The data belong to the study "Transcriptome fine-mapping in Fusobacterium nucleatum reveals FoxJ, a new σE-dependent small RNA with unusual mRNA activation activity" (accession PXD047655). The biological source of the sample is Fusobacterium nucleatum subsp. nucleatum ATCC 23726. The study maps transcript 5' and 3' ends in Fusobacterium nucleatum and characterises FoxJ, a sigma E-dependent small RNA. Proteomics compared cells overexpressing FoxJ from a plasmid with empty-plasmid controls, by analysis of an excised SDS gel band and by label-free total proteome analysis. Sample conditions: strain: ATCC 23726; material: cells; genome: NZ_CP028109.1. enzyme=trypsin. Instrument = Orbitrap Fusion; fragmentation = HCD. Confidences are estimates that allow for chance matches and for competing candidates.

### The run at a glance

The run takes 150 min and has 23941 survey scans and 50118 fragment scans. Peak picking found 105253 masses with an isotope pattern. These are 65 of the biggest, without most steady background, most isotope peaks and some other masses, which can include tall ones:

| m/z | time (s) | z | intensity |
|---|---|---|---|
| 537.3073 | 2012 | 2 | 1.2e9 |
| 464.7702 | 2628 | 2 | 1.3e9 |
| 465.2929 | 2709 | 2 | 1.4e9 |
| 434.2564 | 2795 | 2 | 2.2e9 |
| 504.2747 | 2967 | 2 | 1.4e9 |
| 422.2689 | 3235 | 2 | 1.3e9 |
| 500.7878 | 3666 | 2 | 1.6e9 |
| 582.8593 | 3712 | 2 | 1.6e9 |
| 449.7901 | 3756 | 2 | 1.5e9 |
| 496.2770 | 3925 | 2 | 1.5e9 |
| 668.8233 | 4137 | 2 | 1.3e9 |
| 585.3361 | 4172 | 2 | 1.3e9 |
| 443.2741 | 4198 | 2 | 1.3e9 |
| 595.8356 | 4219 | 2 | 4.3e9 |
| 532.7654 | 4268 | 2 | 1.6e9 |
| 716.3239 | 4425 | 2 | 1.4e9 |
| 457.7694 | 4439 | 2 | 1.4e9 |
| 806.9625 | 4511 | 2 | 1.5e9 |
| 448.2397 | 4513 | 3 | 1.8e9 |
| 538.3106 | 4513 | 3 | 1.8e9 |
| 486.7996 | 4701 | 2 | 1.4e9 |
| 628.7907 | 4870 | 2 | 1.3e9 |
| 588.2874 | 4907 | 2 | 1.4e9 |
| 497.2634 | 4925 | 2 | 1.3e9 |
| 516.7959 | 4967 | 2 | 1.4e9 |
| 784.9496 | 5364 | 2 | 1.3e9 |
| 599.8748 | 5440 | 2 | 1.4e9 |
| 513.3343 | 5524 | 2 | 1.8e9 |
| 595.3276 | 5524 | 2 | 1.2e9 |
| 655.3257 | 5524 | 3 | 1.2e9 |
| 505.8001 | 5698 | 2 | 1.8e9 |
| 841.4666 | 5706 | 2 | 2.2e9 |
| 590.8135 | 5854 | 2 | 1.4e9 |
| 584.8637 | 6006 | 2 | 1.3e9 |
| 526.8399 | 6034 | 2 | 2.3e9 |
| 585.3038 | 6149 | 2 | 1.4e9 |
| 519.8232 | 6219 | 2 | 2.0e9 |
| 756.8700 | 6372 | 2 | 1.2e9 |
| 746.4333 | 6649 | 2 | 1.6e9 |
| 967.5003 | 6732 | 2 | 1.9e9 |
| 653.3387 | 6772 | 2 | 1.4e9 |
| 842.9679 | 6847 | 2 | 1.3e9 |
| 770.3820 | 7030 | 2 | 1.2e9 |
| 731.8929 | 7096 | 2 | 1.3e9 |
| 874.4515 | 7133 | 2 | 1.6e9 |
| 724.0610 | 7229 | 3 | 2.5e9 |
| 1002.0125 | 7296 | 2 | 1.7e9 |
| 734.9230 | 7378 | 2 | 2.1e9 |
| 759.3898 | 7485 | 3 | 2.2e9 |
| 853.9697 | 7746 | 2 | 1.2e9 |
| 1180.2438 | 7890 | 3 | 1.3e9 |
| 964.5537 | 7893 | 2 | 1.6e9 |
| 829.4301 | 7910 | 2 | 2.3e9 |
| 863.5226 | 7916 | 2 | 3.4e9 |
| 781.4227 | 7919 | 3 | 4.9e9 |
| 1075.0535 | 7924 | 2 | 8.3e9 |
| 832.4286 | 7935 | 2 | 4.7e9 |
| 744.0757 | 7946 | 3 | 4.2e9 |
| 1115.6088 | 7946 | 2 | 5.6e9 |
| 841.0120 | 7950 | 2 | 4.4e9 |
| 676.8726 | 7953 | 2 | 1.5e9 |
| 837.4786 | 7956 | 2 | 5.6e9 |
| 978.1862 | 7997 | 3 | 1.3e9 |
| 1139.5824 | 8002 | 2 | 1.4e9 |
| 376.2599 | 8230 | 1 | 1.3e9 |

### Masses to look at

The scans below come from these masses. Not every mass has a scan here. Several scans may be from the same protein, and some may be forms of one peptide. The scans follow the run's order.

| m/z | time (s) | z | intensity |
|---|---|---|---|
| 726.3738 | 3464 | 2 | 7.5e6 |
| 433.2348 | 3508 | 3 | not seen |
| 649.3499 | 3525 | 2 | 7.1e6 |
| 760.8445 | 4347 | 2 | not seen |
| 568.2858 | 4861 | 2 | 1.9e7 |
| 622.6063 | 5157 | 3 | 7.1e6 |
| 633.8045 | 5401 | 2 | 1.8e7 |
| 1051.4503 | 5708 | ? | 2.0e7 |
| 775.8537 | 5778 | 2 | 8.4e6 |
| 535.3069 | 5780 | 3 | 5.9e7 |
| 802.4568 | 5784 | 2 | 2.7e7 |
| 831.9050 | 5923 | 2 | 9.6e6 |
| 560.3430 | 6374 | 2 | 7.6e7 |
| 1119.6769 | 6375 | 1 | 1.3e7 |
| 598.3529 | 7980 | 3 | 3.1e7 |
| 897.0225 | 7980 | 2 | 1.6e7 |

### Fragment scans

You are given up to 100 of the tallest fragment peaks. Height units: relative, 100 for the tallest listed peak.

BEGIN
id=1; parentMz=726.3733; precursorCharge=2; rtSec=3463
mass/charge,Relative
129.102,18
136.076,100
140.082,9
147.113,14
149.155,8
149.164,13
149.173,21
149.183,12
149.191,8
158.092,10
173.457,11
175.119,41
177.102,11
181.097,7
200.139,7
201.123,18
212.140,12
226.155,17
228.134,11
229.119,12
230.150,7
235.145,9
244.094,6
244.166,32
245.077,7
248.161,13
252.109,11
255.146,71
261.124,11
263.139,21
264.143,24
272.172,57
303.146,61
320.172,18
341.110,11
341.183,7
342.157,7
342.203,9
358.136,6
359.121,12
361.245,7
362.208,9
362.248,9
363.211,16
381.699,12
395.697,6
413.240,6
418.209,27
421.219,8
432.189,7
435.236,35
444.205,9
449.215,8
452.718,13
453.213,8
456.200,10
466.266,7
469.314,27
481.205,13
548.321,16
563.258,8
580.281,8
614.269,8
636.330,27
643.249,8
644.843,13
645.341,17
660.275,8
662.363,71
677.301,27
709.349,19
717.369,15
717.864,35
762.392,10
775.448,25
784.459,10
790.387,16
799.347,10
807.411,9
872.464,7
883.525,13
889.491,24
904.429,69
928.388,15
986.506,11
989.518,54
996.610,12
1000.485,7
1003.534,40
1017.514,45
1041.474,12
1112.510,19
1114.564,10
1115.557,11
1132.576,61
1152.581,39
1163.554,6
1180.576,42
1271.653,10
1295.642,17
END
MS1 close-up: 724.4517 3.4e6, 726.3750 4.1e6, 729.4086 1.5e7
Plausible peptides:
* YRENNINIYPR	99%
Interpreted peaks: 136.076 = immonium Y, 158.092 = y1-NH3, 175.119 = y1, 200.139 = NI-CO internal, 228.134 = NI internal, 244.094 = EN internal, 255.146 = y2-NH3, 261.124 = YP internal, 272.172 = y2, 303.146 = b2-NH3, 320.172 = b2, 358.136 = ENN internal, 395.697 = b6++, 418.209 = y3-NH3, 421.219 = a3, 432.189 = b3-NH3, 435.236 = y3, 444.205 = b7-NH3++, 449.215 = b3, 452.718 = b7++, 548.321 = y4, 563.258 = b4, 636.330 = y10-NH3++, 644.843 = y10++, 645.341 = y5-NH3, 660.275 = b5-NH3, 662.363 = y5, 677.301 = b5, 717.369 = p-H2O++, 717.864 = p-NH3++, 762.392 = a6, 775.448 = y6, 790.387 = b6, 872.464 = y7-NH3, 889.491 = y7, 904.429 = b7, 986.506 = y8-NH3, 989.518 = a8, 1000.485 = b8-NH3, 1003.534 = y8, 1017.514 = b8, 1114.564 = y9-H2O, 1115.557 = y9-NH3, 1132.576 = y9, 1152.581 = a9, 1163.554 = b9-NH3, 1180.576 = b9, 1271.653 = y10-NH3

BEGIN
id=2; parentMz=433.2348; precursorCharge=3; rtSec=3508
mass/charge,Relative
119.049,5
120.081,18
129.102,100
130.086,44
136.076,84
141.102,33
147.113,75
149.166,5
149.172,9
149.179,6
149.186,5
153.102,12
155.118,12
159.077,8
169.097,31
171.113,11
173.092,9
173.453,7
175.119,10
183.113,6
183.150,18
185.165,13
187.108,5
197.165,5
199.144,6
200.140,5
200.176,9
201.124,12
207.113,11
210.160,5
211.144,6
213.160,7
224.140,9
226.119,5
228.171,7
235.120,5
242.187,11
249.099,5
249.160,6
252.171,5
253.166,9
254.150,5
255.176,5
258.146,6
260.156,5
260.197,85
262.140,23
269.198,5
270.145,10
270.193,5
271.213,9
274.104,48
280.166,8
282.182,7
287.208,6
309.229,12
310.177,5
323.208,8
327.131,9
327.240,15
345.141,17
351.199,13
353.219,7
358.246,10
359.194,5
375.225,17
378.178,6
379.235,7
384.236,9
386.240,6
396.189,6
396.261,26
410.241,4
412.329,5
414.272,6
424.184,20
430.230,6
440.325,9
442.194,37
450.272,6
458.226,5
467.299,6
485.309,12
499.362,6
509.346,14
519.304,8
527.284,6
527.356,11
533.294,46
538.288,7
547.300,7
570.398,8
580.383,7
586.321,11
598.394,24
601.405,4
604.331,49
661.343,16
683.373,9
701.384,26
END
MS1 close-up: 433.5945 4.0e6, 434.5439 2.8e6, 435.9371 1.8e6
Plausible peptides:
* IRNYNVYLDK	99%
Interpreted peaks: 129.102 = y1-H2O, 130.086 = y1-NH3, 136.076 = immonium Y, 147.113 = y1, 253.166 = b2-NH3, 262.140 = y2, 270.193 = b2, 310.177 = y5-H2O++, 375.225 = y3, 384.236 = b3, 519.304 = a4, 538.288 = y4, 547.300 = b4, 661.343 = b5

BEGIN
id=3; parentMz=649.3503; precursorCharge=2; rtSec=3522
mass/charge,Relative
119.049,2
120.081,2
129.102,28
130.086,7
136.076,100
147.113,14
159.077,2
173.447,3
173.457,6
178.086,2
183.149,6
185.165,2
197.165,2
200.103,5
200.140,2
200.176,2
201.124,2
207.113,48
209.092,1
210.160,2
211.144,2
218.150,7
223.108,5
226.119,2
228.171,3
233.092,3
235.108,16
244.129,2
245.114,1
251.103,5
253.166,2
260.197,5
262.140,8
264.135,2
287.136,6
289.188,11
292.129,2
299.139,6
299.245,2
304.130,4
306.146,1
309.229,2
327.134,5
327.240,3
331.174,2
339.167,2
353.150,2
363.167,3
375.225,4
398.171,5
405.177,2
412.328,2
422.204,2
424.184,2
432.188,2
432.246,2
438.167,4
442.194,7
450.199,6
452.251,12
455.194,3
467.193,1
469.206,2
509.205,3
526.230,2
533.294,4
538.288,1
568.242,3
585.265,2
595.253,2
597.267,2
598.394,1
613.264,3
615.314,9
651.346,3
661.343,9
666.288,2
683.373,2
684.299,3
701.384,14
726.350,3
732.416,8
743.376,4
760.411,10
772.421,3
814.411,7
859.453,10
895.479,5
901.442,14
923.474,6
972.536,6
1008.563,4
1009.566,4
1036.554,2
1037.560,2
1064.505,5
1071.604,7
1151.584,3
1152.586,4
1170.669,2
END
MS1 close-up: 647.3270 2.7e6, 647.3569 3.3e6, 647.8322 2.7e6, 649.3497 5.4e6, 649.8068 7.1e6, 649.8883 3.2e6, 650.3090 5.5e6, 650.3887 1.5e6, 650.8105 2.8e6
The same neutral mass as scan 2, at another charge and at about the same time. Recurring here: scan 2's b5, y1, y2, y3 and y4.
Plausible peptides:
* IRNYNVYLDK	99%
Interpreted peaks: 129.102 = y1-H2O, 130.086 = y1-NH3, 136.076 = immonium Y, 147.113 = y1, 244.129 = y2-H2O, 245.114 = y2-NH3, 253.166 = b2-NH3, 262.140 = y2, 331.174 = b5++, 375.225 = y3, 538.288 = y4, 661.343 = b5, 732.416 = a6, 760.411 = b6, 895.479 = a7, 923.474 = b7, 1008.563 = a8, 1009.566 = a8 M+1, 1036.554 = b8, 1037.560 = b8 M+1, 1151.584 = b9, 1152.586 = b9 M+1
Probable co-eluting peptide: AYYSAQYYAAK (2+, m/z 649.81): 218.150 = y2, 235.108 = b2, 289.188 = y3, 398.171 = b3, 452.251 = y4, 615.314 = y5, 684.299 = b6, 743.376 = y6, 814.411 = y7, 901.442 = y8, 1064.505 = y9

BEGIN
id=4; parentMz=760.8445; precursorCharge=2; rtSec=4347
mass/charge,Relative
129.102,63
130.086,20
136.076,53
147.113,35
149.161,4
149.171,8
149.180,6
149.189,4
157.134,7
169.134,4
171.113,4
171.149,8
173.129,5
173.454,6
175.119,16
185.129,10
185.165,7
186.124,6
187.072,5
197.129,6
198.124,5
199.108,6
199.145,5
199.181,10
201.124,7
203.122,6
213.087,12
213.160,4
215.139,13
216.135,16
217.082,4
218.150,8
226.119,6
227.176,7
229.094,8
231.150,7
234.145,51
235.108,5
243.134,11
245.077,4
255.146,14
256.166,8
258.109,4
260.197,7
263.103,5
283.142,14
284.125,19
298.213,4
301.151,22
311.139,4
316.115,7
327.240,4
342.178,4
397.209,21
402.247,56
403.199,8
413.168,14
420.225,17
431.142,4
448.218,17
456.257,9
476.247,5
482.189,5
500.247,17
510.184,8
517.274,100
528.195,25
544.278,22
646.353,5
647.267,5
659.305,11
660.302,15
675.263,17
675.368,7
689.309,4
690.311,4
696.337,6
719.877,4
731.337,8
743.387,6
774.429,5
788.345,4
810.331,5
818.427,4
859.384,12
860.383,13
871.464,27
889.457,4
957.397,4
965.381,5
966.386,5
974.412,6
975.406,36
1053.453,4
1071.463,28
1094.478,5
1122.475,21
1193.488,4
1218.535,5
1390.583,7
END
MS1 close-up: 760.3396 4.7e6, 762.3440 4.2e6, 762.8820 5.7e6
Plausible peptides: no confident match

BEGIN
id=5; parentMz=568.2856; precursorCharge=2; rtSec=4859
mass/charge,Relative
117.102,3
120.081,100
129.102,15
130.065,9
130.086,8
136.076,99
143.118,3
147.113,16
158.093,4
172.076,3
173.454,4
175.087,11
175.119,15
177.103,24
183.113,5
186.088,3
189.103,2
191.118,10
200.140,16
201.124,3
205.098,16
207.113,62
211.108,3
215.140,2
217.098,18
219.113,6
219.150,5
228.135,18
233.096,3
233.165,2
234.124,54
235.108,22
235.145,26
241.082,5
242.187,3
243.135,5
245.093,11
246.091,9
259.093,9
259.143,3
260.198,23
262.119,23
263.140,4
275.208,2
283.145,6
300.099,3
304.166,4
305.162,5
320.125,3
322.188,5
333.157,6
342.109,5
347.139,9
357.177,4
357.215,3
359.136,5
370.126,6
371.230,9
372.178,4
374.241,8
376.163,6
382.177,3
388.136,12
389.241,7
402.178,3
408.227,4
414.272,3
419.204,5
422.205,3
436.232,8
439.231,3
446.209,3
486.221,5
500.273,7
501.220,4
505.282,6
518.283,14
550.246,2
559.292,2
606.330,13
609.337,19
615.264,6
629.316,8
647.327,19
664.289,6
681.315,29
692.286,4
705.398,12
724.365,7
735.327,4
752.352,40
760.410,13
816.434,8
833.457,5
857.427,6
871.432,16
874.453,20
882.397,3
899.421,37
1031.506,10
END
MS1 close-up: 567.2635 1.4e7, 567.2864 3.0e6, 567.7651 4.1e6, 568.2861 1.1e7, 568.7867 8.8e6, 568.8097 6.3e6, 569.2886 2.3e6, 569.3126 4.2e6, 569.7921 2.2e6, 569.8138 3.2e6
Plausible peptides:
* NFNIEEELK	99%
Interpreted peaks: 120.081 = immonium F, 129.102 = y1-H2O, 130.086 = y1-NH3, 147.113 = y1, 234.124 = a2, 242.187 = y2-H2O, 245.093 = b2-NH3, 260.198 = y2, 262.119 = b2, 357.177 = NIE internal, 359.136 = b3-NH3, 370.126 = EEE-H2O internal, 371.230 = y3-H2O, 372.178 = IEE internal, 376.163 = b3, 388.136 = EEE internal, 389.241 = y3, 486.221 = NIEE internal, 500.273 = y4-H2O, 501.220 = IEEE internal, 518.283 = y4, 629.316 = y5-H2O, 647.327 = y5, 760.410 = y6, 857.427 = y7-NH3, 874.453 = y7
Probable co-eluting peptide: AYFANMNFR (2+, m/z 567.26): 175.119 = y1, 235.108 = b2, 322.188 = y2, 382.177 = b3, 436.232 = y3, 681.315 = y5, 752.352 = y6, 899.421 = y7

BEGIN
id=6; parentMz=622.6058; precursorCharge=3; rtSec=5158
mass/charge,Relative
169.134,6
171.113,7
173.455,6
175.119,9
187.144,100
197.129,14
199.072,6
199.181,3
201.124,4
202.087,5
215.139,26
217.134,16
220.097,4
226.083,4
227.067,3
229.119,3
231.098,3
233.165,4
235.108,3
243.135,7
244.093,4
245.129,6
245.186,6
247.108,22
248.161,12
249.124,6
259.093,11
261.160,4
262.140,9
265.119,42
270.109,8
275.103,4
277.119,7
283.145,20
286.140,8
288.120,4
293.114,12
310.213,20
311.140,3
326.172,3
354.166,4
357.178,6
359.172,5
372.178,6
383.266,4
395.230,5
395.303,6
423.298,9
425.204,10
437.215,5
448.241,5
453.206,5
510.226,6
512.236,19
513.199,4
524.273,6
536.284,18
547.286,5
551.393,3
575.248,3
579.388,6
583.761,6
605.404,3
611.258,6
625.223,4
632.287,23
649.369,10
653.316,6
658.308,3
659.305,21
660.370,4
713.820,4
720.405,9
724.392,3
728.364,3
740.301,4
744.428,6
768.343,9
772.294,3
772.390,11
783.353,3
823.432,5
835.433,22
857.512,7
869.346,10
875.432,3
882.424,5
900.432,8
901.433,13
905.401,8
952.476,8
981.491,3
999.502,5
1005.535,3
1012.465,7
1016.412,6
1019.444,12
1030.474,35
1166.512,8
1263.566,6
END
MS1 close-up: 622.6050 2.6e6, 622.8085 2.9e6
Plausible peptides:
* EYFYPFNHDEEFTK	99%
Interpreted peaks: 248.161 = y2, 265.119 = a2, 275.103 = b2-H2O, 293.114 = b2, 395.230 = y3, 453.206 = y7++, 510.226 = y8++, 524.273 = y4, 575.248 = y9-NH3++, 583.761 = y9++, 632.287 = y10++, 653.316 = y5, 713.820 = y11++, 768.343 = y6, 905.401 = y7, 1019.444 = y8, 1166.512 = y9, 1263.566 = y10

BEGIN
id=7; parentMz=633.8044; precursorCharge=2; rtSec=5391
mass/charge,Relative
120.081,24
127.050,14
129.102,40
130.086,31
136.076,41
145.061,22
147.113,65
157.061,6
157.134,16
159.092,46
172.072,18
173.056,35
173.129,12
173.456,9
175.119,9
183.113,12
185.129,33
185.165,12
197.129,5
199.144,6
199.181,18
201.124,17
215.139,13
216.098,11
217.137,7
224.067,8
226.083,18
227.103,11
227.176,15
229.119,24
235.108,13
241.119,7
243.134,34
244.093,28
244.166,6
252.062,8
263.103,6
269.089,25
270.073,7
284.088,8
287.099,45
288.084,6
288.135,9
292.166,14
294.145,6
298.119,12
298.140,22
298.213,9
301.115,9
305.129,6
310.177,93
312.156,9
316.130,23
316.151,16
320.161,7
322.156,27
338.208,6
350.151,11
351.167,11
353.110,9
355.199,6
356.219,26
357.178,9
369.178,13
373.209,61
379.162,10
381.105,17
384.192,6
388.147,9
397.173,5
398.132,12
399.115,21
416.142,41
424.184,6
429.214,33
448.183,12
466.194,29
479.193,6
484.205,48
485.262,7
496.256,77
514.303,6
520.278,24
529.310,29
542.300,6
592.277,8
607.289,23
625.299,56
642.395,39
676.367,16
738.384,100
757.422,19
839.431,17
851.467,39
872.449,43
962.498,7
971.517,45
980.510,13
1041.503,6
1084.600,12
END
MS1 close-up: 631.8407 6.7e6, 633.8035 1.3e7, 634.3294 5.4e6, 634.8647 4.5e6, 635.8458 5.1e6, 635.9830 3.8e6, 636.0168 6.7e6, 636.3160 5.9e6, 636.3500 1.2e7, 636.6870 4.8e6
Plausible peptides:
* DGNEIIEWYK	99%
Interpreted peaks: 129.102 = y1-H2O, 130.086 = y1-NH3, 136.076 = immonium Y, 145.061 = a2, 147.113 = y1, 159.092 = immonium W, 173.056 = b2, 269.089 = b3-H2O, 270.073 = b3-NH3, 287.099 = b3, 292.166 = y2-H2O, 301.115 = GNE internal, 310.177 = y2, 338.208 = EII-H2O internal, 356.219 = EII internal, 357.178 = NEI internal, 388.147 = a4, 398.132 = b4-H2O, 399.115 = b4-NH3, 416.142 = b4, 429.214 = IEW internal, 479.193 = EWY internal, 485.262 = EIIE internal, 496.256 = y3, 542.300 = IIEW internal, 592.277 = IEWY internal, 607.289 = y4-H2O, 625.299 = y4, 738.384 = y5, 851.467 = y6, 962.498 = y7-H2O, 980.510 = y7

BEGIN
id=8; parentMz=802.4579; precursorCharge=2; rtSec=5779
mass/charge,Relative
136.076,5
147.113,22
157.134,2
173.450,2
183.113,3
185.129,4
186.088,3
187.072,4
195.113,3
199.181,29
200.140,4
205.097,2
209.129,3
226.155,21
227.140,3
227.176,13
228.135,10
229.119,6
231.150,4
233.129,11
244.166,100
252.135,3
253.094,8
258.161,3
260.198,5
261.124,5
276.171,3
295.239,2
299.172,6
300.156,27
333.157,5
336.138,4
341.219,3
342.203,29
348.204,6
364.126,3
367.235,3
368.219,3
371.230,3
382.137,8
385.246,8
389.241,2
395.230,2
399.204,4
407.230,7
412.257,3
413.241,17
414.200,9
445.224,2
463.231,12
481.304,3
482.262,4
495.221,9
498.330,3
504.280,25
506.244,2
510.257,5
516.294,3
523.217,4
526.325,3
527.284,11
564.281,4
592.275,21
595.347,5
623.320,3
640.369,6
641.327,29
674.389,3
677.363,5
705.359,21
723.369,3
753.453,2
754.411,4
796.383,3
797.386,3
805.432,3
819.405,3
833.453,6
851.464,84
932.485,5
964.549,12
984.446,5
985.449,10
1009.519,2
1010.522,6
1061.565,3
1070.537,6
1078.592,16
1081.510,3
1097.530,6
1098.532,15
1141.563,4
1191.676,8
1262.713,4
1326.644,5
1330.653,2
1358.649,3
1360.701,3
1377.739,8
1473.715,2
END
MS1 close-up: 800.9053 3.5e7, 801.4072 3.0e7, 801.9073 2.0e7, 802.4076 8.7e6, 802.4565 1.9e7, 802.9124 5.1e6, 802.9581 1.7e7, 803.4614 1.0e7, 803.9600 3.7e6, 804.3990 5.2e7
Plausible peptides:
* ILDALNIPIHDELK	99%
Interpreted peaks: 147.113 = y1, 199.181 = a2, 227.176 = b2, 260.198 = y2, 299.172 = ALN internal, 300.156 = LDA internal, 341.219 = LNI internal, 342.203 = b3, 348.204 = PIH internal, 364.126 = HDE-H2O internal, 371.230 = y3-H2O, 382.137 = HDE internal, 385.246 = a4, 389.241 = y3, 395.230 = b4-H2O, 412.257 = ALNI internal, 413.241 = b4, 414.200 = DALN internal, 463.231 = PIHD internal, 495.221 = IHDE internal, 498.330 = a5, 526.325 = b5, 592.275 = PIHDE internal, 623.320 = y5-H2O, 640.369 = b6, 641.327 = y5, 705.359 = PIHDEL internal, 753.453 = b7, 754.411 = y6, 833.453 = y7-H2O, 851.464 = y7, 964.549 = y8, 1061.565 = y9-NH3, 1078.592 = y9, 1191.676 = y10, 1262.713 = y11, 1377.739 = y12
Probable co-eluting peptide: KFGQMGFMGLPYPK (2+, m/z 800.90): 244.166 = y2, 276.171 = b2, 407.230 = y3, 504.280 = y4, 674.389 = y6, 796.383 = b7, 805.432 = y7, 984.446 = b9, 1009.519 = y9, 1097.530 = b10

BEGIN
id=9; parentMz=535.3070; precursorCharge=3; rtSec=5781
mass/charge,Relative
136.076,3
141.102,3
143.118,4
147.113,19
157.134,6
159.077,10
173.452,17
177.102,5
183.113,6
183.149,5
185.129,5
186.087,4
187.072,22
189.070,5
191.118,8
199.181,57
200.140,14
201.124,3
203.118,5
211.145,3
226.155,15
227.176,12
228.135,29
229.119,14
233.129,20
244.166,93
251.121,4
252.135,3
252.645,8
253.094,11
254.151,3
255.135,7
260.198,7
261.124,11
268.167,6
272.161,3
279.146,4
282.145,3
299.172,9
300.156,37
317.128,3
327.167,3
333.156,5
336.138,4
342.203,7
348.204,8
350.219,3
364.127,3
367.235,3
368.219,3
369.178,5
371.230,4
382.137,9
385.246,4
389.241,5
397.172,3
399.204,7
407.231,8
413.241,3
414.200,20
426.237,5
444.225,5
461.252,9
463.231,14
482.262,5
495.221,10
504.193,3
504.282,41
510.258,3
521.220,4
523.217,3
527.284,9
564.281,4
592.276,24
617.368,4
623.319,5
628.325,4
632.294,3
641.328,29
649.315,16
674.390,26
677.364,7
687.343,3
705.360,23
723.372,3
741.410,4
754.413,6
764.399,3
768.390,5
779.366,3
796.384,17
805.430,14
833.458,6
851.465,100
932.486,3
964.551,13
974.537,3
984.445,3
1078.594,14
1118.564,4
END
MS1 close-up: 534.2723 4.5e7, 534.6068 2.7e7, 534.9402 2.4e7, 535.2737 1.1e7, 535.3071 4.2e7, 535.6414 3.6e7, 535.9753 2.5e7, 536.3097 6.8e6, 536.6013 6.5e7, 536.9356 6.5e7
The same neutral mass as scan 8, at another charge and at about the same time. Shared peaks include scan 8's y1, y2, y3, y5, y6, y7, y8 and y9.
Plausible peptides:
* ILDALNIPIHDELK	99%
Interpreted peaks: 147.113 = y1, 199.181 = a2, 227.176 = b2, 260.198 = y2, 299.172 = ALN internal, 300.156 = LDA internal, 342.203 = b3, 348.204 = PIH internal, 364.127 = HDE-H2O internal, 371.230 = y3-H2O, 382.137 = HDE internal, 385.246 = a4, 389.241 = y3, 413.241 = b4, 414.200 = DALN internal, 426.237 = y7++, 463.231 = PIHD internal, 495.221 = IHDE internal, 592.276 = PIHDE internal, 623.319 = y5-H2O, 641.328 = y5, 705.360 = PIHDEL internal, 754.413 = y6, 833.458 = y7-H2O, 851.465 = y7, 964.551 = y8, 1078.594 = y9
Probable co-eluting peptide: KFGQMGFMGLPYPK (3+, m/z 534.27): 244.166 = y2, 407.231 = y3, 461.252 = b4, 504.282 = y4, 617.368 = y5, 649.315 = b6, 674.390 = y6, 796.384 = b7, 805.430 = y7, 984.445 = b9

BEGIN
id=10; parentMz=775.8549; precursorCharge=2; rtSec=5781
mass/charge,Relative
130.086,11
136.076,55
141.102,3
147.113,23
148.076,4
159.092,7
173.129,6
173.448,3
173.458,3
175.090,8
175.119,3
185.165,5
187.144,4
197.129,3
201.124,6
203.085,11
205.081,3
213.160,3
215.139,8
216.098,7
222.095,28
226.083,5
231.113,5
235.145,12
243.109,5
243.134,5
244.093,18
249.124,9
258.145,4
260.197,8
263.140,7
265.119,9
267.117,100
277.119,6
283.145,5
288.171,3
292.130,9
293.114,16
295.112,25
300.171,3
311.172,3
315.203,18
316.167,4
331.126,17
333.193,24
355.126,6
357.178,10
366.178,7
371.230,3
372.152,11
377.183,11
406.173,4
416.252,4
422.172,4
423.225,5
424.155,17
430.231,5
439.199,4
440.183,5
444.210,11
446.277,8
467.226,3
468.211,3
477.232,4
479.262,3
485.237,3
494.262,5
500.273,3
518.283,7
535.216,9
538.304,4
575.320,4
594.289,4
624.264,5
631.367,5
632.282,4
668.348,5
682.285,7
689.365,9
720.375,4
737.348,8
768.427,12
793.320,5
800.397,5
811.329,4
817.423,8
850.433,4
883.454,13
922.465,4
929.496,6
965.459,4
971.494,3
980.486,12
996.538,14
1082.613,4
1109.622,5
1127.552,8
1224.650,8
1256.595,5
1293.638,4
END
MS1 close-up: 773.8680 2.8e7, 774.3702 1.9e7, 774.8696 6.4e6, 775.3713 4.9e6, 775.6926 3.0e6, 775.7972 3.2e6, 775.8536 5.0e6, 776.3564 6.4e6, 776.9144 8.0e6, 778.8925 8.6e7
Plausible peptides:
* MYEFYQNEIWK	99%
Interpreted peaks: 130.086 = y1-NH3, 136.076 = immonium Y, 147.113 = y1, 159.092 = immonium W, 267.117 = a2, 295.112 = b2, 316.167 = y2-NH3, 333.193 = y2, 357.178 = NEI internal, 372.152 = QNE internal, 406.173 = YQN internal, 422.172 = YEF-H2O internal, 424.155 = b3, 439.199 = FYQ internal, 440.183 = YEF internal, 446.277 = y3, 485.237 = QNEI internal, 535.216 = YQNE internal, 575.320 = y4, 689.365 = y5, 800.397 = y6-NH3, 817.423 = y6, 980.486 = y7, 1127.552 = y8, 1256.595 = y9

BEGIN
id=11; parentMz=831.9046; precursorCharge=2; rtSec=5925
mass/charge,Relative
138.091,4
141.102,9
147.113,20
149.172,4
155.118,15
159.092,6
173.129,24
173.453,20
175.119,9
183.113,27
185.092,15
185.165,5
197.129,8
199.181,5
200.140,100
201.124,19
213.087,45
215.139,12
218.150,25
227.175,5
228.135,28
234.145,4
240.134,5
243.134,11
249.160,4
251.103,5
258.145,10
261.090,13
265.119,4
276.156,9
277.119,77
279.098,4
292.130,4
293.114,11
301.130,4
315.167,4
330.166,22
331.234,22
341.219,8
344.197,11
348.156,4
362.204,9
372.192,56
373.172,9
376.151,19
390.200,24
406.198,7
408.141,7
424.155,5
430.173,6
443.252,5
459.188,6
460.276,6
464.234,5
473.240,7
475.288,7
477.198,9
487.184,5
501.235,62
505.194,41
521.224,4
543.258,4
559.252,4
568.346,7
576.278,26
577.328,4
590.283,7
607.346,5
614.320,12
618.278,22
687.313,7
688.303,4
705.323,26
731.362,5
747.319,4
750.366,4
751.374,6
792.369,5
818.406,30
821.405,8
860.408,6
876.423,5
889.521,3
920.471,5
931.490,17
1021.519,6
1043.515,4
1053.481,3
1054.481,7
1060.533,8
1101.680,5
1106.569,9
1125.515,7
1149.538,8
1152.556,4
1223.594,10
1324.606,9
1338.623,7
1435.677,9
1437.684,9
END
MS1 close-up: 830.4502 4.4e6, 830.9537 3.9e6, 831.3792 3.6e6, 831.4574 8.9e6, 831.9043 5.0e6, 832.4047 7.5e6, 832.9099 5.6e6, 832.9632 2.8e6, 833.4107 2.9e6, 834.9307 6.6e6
Plausible peptides:
* NLPDYEIIEWNEK	99%
Interpreted peaks: 147.113 = y1, 159.092 = immonium W, 200.140 = a2, 228.135 = b2, 258.145 = y2-H2O, 276.156 = y2, 372.192 = y3-H2O, 373.172 = y3-NH3, 376.151 = PDY internal, 390.200 = y3, 406.198 = YEI internal, 408.141 = DYE internal, 430.173 = EWN internal, 505.194 = PDYE internal, 521.224 = DYEI internal, 543.258 = IEWN internal, 559.252 = y4-NH3, 576.278 = y4, 618.278 = PDYEI internal, 687.313 = y5-H2O, 705.323 = y5, 731.362 = PDYEII internal, 818.406 = y6, 931.490 = y7, 1043.515 = y8-NH3, 1060.533 = y8, 1223.594 = y9, 1338.623 = y10, 1435.677 = y11
Probable co-eluting peptide: SIELITDTSNILSQK (2+, m/z 831.45): 201.124 = b2, 330.166 = b3, 362.204 = y3, 443.252 = b4, 475.288 = y4, 1106.569 = y10

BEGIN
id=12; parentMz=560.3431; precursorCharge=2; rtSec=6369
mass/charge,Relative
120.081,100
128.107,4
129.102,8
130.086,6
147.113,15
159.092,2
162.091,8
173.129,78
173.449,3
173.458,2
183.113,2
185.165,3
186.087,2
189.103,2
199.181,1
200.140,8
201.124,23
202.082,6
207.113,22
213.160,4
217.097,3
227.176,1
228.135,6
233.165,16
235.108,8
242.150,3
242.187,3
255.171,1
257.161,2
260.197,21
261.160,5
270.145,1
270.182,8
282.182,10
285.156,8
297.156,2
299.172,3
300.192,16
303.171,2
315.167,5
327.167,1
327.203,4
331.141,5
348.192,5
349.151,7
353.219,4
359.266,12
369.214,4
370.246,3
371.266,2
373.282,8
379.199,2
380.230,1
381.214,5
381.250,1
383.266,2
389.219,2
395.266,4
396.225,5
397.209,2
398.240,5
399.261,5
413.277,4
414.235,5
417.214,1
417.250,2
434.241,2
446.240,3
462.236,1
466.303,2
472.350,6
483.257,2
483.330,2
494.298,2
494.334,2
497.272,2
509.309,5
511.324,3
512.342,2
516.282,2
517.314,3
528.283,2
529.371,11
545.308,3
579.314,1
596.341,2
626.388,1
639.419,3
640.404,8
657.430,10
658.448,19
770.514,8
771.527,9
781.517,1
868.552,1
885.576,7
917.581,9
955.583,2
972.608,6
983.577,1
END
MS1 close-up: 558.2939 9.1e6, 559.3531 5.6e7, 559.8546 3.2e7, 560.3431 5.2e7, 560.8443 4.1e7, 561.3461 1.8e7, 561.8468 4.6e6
Plausible peptides:
* FSNLVSIVLK	99%
Interpreted peaks: 120.081 = immonium F, 129.102 = y1-H2O, 130.086 = y1-NH3, 147.113 = y1, 207.113 = a2, 217.097 = b2-H2O, 235.108 = b2, 242.187 = y2-H2O, 260.197 = y2, 282.182 = LVS-H2O internal, 297.156 = SNL-H2O internal, 300.192 = LVS internal, 315.167 = SNL internal, 327.203 = NLV internal, 331.141 = b3-H2O, 349.151 = b3, 359.266 = y3, 399.261 = VSIV internal, 413.277 = LVSI internal, 414.235 = SNLV internal, 434.241 = a4, 462.236 = b4, 472.350 = y4, 658.448 = y6, 868.552 = y8-NH3, 885.576 = y8, 955.583 = y9-NH3, 972.608 = y9
Probable co-eluting peptide: SIFLQGVLLK (2+, m/z 559.35): 201.124 = b2, 348.192 = b3, 373.282 = y3, 529.371 = y5, 657.430 = y6, 770.514 = y7, 917.581 = y8

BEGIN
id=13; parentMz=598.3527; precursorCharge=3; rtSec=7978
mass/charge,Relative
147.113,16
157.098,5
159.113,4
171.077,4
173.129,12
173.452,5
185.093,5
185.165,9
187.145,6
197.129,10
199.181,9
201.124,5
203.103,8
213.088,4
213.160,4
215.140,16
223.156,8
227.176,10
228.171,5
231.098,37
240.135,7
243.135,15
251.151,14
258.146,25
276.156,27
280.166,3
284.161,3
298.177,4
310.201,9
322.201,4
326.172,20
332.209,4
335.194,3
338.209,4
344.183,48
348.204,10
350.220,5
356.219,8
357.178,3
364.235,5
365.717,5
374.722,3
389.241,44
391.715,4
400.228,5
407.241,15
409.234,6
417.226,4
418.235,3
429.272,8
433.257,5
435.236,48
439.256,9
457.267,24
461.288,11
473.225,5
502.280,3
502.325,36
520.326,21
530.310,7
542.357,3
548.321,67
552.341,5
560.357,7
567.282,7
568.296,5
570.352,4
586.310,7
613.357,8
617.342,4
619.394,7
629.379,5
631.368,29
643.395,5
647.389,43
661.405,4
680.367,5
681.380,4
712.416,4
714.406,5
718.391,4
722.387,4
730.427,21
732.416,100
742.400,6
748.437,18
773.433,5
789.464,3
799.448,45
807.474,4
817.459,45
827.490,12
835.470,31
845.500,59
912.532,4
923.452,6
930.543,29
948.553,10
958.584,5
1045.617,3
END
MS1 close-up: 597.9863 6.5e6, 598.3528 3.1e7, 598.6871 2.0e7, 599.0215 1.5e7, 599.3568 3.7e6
Plausible peptides:
* SPLHIVTSILTEILEK	99%
Interpreted peaks: 147.113 = y1, 157.098 = a2, 173.129 = VT-CO internal, 185.093 = b2, 185.165 = IV-CO internal, 187.145 = LT-CO internal, 197.129 = LT-H2O internal, 199.181 = IL-CO internal, 201.124 = VT internal, 203.103 = TE-CO internal, 213.088 = TE-H2O internal, 213.160 = IV internal, 215.140 = LT internal, 223.156 = LH-CO internal, 227.176 = IL internal, 231.098 = TE internal, 243.135 = EI internal, 251.151 = LH internal, 258.146 = y2-H2O, 276.156 = y2, 280.166 = b3-H2O, 298.177 = b3, 326.172 = LTE-H2O internal, 338.209 = EIL-H2O internal, 344.183 = LTE internal, 348.204 = PLH internal, 350.220 = HIV internal, 356.219 = EIL internal, 364.235 = LHI internal, 365.717 = b7-H2O++, 374.722 = b7++, 389.241 = y3, 407.241 = a4, 409.234 = b8-H2O++, 417.226 = b4-H2O, 418.235 = b8++, 435.236 = b4, 457.267 = ILTE internal, 461.288 = PLHI internal, 502.325 = y4, 520.326 = a5, 530.310 = b5-H2O, 548.321 = b5, 560.357 = PLHIV internal, 613.357 = y5-H2O, 619.394 = a6, 629.379 = b6-H2O, 631.368 = y5, 647.389 = b6, 661.405 = PLHIVT internal, 714.406 = y6-H2O, 730.427 = b7-H2O, 732.416 = y6, 748.437 = b7, 807.474 = a8, 817.459 = b8-H2O, 827.490 = y7-H2O, 835.470 = b8, 845.500 = y7, 930.543 = b9-H2O, 948.553 = b9, 958.584 = y8, 1045.617 = y9

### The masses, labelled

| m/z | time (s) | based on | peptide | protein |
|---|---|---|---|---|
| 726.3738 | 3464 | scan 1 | YRENNINIYPR | Glycosyltransferase (D5RBH0) |
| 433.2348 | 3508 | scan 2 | IRNYNVYLDK | Uncharacterized protein (D5REW8) |
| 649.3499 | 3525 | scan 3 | IRNYNVYLDK | Uncharacterized protein (D5REW8) |
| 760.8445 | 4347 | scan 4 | no label | - |
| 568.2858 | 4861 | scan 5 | NFNIEEELK | Glycosyltransferase (D5RBH0) |
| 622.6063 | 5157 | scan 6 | EYFYPFNHDEEFTK | Glycosyltransferase (D5RBH0) |
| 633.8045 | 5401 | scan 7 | DGNEIIEWYK | Uncharacterized protein (D5REW8) |
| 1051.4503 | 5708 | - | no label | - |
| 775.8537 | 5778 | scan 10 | MYEFYQNEIWK | Glycosyltransferase (D5RBH0) |
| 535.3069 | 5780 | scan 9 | ILDALNIPIHDELK | Uncharacterized protein (D5REW8) |
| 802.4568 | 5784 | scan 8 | ILDALNIPIHDELK | Uncharacterized protein (D5REW8) |
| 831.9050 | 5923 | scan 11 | NLPDYEIIEWNEK | Glycosyltransferase (D5RBH0) |
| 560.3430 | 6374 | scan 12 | FSNLVSIVLK | Uncharacterized protein (D5REW8) |
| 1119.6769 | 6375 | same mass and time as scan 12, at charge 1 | FSNLVSIVLK | Uncharacterized protein (D5REW8) |
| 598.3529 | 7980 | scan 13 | SPLHIVTSILTEILEK | Glycosyltransferase (D5RBH0) |
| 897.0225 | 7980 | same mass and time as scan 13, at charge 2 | SPLHIVTSILTEILEK | Glycosyltransferase (D5RBH0) |

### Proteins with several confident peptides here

- Scans 1, 5, 6, 10, 11 and 13: 6 peptides of Glycosyltransferase (HMPREF0397_0555, D5RBH0). These scans cover residues 29-50, 129-155 and 161-185 of its 243 residues.
- Scans 2, 3, 7, 8, 9 and 12: 4 peptides of Uncharacterized protein (HMPREF0397_1753, D5REW8). These scans cover residues 70-93, 109-118 and 146-155 of its 157 residues.